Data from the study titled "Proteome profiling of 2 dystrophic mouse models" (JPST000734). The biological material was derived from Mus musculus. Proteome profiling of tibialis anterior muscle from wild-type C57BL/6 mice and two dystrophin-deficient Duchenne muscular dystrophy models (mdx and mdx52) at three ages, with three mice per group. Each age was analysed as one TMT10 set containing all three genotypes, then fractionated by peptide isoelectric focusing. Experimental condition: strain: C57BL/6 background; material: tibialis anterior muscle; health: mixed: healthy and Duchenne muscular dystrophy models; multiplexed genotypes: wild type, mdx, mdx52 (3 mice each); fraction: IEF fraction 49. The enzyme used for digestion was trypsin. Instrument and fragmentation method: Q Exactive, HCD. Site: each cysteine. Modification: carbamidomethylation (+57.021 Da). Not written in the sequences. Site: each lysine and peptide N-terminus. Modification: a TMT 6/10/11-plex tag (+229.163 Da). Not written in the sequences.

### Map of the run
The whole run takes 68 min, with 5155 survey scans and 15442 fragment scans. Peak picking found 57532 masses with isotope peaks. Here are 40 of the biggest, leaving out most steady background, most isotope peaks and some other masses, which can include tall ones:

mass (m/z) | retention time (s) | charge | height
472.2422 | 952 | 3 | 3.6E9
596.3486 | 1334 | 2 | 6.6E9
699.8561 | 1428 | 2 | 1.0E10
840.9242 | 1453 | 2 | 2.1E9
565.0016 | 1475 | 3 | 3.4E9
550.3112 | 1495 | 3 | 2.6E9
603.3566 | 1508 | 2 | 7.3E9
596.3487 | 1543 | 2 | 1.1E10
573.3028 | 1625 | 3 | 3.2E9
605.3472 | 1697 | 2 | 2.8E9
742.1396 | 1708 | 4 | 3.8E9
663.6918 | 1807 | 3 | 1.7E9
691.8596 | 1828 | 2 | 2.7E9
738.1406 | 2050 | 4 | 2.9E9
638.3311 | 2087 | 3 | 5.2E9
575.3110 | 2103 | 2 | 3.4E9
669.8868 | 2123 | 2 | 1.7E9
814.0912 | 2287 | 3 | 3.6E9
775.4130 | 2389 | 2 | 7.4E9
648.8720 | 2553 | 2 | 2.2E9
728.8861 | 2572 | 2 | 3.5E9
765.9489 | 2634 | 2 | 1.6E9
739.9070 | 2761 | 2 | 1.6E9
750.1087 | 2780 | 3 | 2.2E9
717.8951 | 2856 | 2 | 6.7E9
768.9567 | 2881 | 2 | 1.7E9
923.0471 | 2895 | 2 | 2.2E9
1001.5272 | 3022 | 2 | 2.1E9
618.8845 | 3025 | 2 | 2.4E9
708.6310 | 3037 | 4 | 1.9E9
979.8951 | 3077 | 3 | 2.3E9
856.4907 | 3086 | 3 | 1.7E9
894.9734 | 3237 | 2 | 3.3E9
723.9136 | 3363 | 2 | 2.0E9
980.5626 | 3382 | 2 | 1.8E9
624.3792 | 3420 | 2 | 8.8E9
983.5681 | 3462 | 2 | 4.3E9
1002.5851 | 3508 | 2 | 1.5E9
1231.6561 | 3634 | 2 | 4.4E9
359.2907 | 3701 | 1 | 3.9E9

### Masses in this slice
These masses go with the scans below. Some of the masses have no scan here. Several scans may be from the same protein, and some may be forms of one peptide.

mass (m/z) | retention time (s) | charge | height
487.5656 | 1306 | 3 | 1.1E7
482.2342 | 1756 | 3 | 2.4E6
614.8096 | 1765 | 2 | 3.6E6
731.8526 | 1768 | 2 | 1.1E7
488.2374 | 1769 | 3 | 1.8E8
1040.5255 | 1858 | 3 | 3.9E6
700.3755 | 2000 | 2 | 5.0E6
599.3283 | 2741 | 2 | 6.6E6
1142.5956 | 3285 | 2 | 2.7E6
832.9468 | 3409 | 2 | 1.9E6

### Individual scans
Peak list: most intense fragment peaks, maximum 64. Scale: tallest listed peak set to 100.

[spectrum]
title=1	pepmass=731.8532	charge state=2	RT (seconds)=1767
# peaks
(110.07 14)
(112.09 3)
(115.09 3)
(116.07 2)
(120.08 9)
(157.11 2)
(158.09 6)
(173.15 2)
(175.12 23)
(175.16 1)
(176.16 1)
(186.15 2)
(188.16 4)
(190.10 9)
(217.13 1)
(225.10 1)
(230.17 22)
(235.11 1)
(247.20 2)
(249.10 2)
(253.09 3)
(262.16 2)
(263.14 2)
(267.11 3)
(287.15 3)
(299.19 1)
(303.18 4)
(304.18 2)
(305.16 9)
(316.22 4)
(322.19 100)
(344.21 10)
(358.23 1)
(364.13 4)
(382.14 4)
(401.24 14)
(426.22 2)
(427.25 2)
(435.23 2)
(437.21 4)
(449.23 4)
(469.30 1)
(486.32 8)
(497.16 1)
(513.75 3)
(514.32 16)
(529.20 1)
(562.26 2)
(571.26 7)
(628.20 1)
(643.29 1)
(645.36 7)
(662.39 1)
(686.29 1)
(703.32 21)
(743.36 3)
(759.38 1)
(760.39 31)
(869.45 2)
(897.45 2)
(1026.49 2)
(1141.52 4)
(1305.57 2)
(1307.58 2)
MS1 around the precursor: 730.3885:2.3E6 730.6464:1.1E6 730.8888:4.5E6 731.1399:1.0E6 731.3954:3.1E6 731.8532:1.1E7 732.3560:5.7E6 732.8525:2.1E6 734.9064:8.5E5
Peptide matches:
1. NGLMDHEDFR - 99%
What each peak is: y1 +R at 175.12, y2 +F at 322.19, y3 +D at 437.21, y5 +HE at 703.32, b1 +N at 344.21, b2 +G at 401.24, b3 +L at 514.32, b4 +M at 645.36, b5 +D at 760.39, b6 +H at 897.45, b6^2+ at 449.23, b7 +E at 1026.49, b7^2+ at 513.75, b8 +D at 1141.52, b8^2+ at 571.26, y1-H2O at 157.11, y1-NH3 at 158.09, y2-H2O at 304.18, y2-NH3 at 305.16, y5-NH3 at 686.29, b5-NH3 at 743.36, b8-H2O^2+ at 562.26, a1 at 316.22, a3 at 486.32, a6 at 869.45, internal DH-CO at 225.10, internal HE-H2O at 249.10, internal DH at 253.09, internal HE at 267.11, internal DHE-H2O at 364.13, internal DHE at 382.14, internal DHED at 497.16, internal HEDF at 529.20, H immonium at 110.07, R-NH3 immonium at 112.09, F immonium at 120.08, tag ion at 230.17

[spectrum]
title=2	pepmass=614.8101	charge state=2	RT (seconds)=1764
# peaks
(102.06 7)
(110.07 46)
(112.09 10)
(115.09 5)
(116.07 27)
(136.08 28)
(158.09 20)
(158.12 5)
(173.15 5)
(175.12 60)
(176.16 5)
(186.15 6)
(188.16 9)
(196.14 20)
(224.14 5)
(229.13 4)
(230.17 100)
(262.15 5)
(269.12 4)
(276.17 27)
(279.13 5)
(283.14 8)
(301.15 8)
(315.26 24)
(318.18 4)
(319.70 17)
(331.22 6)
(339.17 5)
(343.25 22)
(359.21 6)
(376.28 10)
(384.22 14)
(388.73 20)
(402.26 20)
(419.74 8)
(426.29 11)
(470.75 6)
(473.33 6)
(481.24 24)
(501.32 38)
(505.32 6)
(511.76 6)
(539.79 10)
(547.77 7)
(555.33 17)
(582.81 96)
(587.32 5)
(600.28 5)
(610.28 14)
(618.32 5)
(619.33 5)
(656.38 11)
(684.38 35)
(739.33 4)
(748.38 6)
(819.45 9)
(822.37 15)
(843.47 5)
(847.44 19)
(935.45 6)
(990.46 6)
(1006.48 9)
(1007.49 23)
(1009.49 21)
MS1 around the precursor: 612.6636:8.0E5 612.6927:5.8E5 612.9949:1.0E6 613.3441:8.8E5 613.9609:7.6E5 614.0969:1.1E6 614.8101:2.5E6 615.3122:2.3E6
Peptide matches:
1. LM[+15.9949]EEYE[+14.0157]R - 90%
What each peak is: y1 +R at 175.12, y2 +E[+14.0157] at 318.18, y3 +Y at 481.24, y4 +E at 610.28, y5 +E at 739.33, b1 +L at 343.25, b3 +M[+15.9949]E at 619.33, b4 +E at 748.38, y1-NH3 at 158.09, y2-NH3 at 301.15, y6-CH4SO at 822.37, b2-CH4SO at 426.29, b3-CH4SO at 555.33, b4-CH4SO at 684.38, b5-CH4SO at 847.44, a1 at 315.26, parent-CH4SO^2+ at 582.81, E immonium at 102.06, R-NH3 immonium at 112.09, Y immonium at 136.08, tag ion at 230.17

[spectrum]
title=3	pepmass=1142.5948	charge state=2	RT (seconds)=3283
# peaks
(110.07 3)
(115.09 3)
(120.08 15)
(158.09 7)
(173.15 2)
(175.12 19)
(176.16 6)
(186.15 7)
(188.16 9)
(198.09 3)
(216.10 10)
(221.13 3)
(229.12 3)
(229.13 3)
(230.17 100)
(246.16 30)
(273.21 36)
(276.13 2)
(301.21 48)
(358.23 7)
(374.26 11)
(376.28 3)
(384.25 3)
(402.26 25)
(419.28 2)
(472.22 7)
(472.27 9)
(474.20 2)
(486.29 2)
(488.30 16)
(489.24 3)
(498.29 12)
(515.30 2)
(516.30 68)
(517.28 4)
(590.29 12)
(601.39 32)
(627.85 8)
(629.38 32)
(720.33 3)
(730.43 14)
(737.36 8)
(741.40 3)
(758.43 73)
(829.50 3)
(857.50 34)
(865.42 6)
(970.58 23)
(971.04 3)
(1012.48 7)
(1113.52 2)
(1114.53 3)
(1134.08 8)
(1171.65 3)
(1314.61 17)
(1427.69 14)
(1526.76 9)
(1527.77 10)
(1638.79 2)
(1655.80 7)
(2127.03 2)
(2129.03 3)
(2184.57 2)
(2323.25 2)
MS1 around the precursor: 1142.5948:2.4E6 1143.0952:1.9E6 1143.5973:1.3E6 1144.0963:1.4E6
Peptide matches:
1. ATNIEVLSNTFQFTNEAR - 99%
What each peak is: y1 +R at 175.12, y2 +A at 246.16, y4 +NE at 489.24, y5 +T at 590.29, y6 +F at 737.36, y7 +Q at 865.42, y8 +F at 1012.48, y11 +SNT at 1314.61, y12 +L at 1427.69, y13 +V at 1526.76, y14 +E at 1655.80, b1 +A at 301.21, b2 +T at 402.26, b3 +N at 516.30, b4 +I at 629.38, b5 +E at 758.43, b6 +V at 857.50, b7 +L at 970.58, b9 +SN at 1171.65, y1-NH3 at 158.09, y2-NH3 at 229.13, y4-NH3 at 472.22, y6-NH3 at 720.33, y14-NH3 at 1638.79, b2-H2O at 384.25, b3-H2O at 498.29, b5-NH3 at 741.40, a1 at 273.21, a2 at 374.26, a3 at 488.30, a4 at 601.39, a5 at 730.43, a6 at 829.50, parent-NH3^2+ at 1134.08, internal TN-H2O at 198.09, internal TN at 216.10, internal EV at 229.12, internal FQ at 276.13, F immonium at 120.08, tag ion at 230.17, y13 M+1 at 1527.77

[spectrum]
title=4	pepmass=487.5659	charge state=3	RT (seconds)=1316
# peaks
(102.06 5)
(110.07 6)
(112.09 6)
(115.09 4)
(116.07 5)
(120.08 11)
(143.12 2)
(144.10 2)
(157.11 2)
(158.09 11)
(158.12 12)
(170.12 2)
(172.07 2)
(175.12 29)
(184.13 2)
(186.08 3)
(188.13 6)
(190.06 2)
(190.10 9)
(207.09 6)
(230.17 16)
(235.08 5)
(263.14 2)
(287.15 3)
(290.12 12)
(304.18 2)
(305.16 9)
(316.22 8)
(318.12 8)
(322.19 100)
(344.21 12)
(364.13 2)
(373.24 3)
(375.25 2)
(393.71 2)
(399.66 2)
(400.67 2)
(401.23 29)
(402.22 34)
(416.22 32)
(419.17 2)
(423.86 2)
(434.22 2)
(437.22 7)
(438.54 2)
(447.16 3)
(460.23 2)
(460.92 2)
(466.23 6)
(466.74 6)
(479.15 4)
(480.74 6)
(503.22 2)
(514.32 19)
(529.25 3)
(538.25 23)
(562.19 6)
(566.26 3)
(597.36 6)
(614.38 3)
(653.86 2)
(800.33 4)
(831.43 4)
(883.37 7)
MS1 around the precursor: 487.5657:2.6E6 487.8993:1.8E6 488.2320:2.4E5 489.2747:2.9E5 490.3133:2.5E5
Compared with scan 1, the neutral mass is about 2.02 Da lighter. Recurring here: scan 1's b1, b2, b3, y1, y2 and y3.
Peptide matches:
1. NGLM[+15.9949]D[-18.0106]HEDFR - 85%
What each peak is: y1 +R at 175.12, y2 +F at 322.19, y3 +D at 437.22, y4 +E at 566.26, y6 +D[-18.0106]H at 800.33, y6^2+ at 400.67, b1 +N at 344.21, b2 +G at 401.23, b3 +L at 514.32, y1-H2O at 157.11, y1-NH3 at 158.09, y2-H2O at 304.18, y2-NH3 at 305.16, y7-CH4SO at 883.37, b4-CH4SO at 597.36, b6-CH4SO at 831.43, a1 at 316.22, a2 at 373.24, parent-CH4SO^3+ at 466.23, internal D[-18.0106]H-CO at 207.09, internal D[-18.0106]H at 235.08, internal D[-18.0106]HE at 364.13, internal D[-18.0106]HED at 479.15, E immonium at 102.06, H immonium at 110.07, R-NH3 immonium at 112.09, F immonium at 120.08, tag ion at 230.17

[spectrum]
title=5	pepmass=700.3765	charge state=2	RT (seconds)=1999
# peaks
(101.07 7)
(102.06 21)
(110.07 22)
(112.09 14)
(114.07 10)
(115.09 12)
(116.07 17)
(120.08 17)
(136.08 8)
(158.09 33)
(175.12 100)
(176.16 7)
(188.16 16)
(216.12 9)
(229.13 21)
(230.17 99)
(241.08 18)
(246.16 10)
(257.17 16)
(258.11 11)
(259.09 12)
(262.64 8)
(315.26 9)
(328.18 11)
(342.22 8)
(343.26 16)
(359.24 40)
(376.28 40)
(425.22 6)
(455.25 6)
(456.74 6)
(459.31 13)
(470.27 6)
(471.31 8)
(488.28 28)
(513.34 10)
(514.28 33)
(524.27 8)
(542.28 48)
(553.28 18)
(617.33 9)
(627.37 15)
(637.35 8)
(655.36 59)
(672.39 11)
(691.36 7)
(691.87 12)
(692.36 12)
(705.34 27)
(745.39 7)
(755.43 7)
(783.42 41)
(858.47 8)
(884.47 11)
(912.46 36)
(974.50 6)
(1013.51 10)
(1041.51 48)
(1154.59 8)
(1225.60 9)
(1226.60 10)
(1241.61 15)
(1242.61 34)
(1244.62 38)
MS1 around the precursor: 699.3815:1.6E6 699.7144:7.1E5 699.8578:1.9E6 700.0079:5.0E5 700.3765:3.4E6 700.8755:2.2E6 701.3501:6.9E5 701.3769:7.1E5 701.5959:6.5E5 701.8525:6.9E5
Peptide matches:
1. D[-18.0106]QSLQEELAR - 90%
What each peak is: y1 +R at 175.12, y2 +A at 246.16, y3 +L at 359.24, y4 +E at 488.28, y5 +E at 617.33, y6 +Q at 745.39, y7 +L at 858.47, b2 +D[-18.0106]Q at 455.25, b3 +S at 542.28, b4 +L at 655.36, b5 +Q at 783.42, b6 +E at 912.46, b7 +E at 1041.51, b8 +L at 1154.59, y1-NH3 at 158.09, y2-NH3 at 229.13, y3-NH3 at 342.22, y4-H2O at 470.27, b3-H2O at 524.27, b4-H2O at 637.35, a3 at 514.28, a4 at 627.37, a5 at 755.43, a6 at 884.47, a7 at 1013.51, parent-NH3^2+ at 691.87, internal EE-H2O at 241.08, internal QE at 258.11, internal EE at 259.09, Q immonium at 101.07, E immonium at 102.06, R-NH3 immonium at 112.09, tag ion at 230.17, parent-NH3^2+ M+1 at 692.36

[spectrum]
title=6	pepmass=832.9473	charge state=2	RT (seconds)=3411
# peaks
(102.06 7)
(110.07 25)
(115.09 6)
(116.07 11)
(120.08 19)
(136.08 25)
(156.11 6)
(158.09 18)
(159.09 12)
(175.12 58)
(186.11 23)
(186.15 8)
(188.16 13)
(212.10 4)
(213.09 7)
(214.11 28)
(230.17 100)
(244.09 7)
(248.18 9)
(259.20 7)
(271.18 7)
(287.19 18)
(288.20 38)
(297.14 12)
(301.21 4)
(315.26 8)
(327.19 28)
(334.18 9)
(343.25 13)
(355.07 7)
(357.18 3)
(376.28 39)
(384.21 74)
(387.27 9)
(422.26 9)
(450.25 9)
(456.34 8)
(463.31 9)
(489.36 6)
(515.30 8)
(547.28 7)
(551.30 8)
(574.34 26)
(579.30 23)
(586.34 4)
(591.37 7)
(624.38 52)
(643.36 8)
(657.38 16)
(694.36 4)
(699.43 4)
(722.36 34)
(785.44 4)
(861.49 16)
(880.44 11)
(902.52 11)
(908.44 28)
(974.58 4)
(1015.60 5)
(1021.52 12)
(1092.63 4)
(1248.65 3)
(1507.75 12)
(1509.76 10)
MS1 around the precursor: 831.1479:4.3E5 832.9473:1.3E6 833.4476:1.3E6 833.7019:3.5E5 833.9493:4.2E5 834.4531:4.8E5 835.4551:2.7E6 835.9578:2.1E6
Peptide matches:
1. GYEE[+14.0157]WLLNEIR - 90%
What each peak is: y1 +R at 175.12, y2 +I at 288.20, b1 +G at 287.19, b2 +Y at 450.25, b3 +E at 579.30, b4 +E[+14.0157] at 722.36, b5 +W at 908.44, b6 +L at 1021.52, b8 +LN at 1248.65, y1-NH3 at 158.09, y2-NH3 at 271.18, a1 at 259.20, a2 at 422.26, a3 at 551.30, a4 at 694.36, a5 at 880.44, internal LNE at 357.18, E immonium at 102.06, Y immonium at 136.08, W immonium at 159.09, tag ion at 230.17

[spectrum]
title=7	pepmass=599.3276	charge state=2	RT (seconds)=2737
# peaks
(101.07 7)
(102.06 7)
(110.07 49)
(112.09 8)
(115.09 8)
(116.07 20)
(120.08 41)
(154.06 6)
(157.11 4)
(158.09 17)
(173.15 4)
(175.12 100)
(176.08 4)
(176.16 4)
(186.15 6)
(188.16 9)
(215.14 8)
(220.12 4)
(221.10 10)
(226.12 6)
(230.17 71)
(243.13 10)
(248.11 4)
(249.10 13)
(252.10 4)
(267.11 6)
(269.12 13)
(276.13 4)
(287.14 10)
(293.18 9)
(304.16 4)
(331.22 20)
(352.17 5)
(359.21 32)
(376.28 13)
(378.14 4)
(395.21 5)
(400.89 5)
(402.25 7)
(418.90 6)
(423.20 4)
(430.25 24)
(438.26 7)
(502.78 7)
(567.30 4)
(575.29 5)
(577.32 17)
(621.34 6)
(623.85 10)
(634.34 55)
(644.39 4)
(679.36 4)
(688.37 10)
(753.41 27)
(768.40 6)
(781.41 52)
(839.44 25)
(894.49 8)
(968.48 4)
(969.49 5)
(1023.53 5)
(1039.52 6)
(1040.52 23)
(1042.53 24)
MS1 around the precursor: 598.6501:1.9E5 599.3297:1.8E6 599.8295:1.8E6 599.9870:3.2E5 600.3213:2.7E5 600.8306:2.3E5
Peptide matches:
1. EAFGFIER - 99%
What each peak is: y1 +R at 175.12, y2 +E at 304.16, y5 +GFI at 621.34, y6 +F at 768.40, y7 +A at 839.44, b1 +E at 359.21, b2 +A at 430.25, b3 +F at 577.32, b4 +G at 634.34, b5 +F at 781.41, b6 +I at 894.49, b7 +E at 1023.53, y1-H2O at 157.11, y1-NH3 at 158.09, y2-NH3 at 287.14, a1 at 331.22, a2 at 402.25, a5 at 753.41, internal IE-CO at 215.14, internal IE at 243.13, internal AFG at 276.13, internal FGF at 352.17, internal AFGF at 423.20, E immonium at 102.06, R-NH3 immonium at 112.09, F immonium at 120.08, tag ion at 230.17

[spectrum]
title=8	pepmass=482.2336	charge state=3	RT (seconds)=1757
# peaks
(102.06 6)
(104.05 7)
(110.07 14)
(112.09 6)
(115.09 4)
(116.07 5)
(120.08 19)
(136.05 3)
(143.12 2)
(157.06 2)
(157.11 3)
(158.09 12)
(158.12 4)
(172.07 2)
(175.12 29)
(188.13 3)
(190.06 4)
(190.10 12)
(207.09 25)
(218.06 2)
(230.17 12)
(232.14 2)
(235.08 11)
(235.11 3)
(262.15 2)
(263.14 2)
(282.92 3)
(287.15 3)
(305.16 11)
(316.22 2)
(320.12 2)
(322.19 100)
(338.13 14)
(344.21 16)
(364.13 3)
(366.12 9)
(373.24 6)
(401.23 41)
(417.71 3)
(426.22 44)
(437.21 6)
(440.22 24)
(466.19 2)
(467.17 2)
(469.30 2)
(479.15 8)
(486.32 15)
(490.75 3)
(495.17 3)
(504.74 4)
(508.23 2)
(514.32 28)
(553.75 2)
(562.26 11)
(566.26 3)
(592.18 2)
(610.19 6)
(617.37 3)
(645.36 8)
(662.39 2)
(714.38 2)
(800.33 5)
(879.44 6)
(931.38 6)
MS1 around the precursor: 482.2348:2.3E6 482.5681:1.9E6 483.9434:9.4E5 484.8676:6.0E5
Relative to scan 4, this peptide measures about 16.00 Da lighter. Shared peaks include scan 4's b1, b2, b3, y1, y2, y3, y4 and y6.
Peptide matches:
1. NGLMD[-18.0106]HEDFR - 90%
What each peak is: y1 +R at 175.12, y2 +F at 322.19, y3 +D at 437.21, y4 +E at 566.26, y6 +D[-18.0106]H at 800.33, y7 +M at 931.38, y7^2+ at 466.19, b1 +N at 344.21, b2 +G at 401.23, b3 +L at 514.32, b4 +M at 645.36, b6 +D[-18.0106]H at 879.44, b6^2+ at 440.22, b7^2+ +E at 504.74, b8^2+ +D at 562.26, y1-H2O at 157.11, y1-NH3 at 158.09, y2-NH3 at 305.16, a1 at 316.22, a2 at 373.24, a3 at 486.32, a4 at 617.37, internal D[-18.0106]H-CO at 207.09, internal D[-18.0106]H at 235.08, internal D[-18.0106]HE at 364.13, internal MD[-18.0106]H at 366.12, internal D[-18.0106]HED at 479.15, internal MD[-18.0106]HE at 495.17, E immonium at 102.06, M immonium at 104.05, H immonium at 110.07, R-NH3 immonium at 112.09, F immonium at 120.08, tag ion at 230.17

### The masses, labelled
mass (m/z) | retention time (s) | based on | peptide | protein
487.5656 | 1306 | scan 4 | NGLM[+15.9949]D[-18.0106]HEDFR | Actn2
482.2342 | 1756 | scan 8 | NGLMD[-18.0106]HEDFR | Actn2
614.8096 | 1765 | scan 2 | LM[+15.9949]EEYE[+14.0157]R | Actn2
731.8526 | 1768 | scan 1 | NGLMDHEDFR | Actn2
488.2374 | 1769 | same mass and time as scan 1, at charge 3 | NGLMDHEDFR | Actn2
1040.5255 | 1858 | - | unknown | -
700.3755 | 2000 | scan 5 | D[-18.0106]QSLQEELAR | Actn2
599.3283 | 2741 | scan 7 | EAFGFIER | Csde1
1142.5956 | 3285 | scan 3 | ATNIEVLSNTFQFTNEAR | Csde1
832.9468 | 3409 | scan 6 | GYEE[+14.0157]WLLNEIR | Actn2 (or a close relative)

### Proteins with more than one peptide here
- Scans 1, 2, 4, 5, 6 and 8: 4 peptides of Alpha-actinin-2 (Actn2, Q9JI91). These scans cover residues 282-288, 384-394, 622-631 and 770-779 of its 894 residues. 1 of the peptides could also come from a close relative.
- Scans 3 and 7: 2 peptides of Cold shock domain-containing protein E1 (Csde1, Q91W50). These scans cover residues 195-202 and 331-348 of its 798 residues.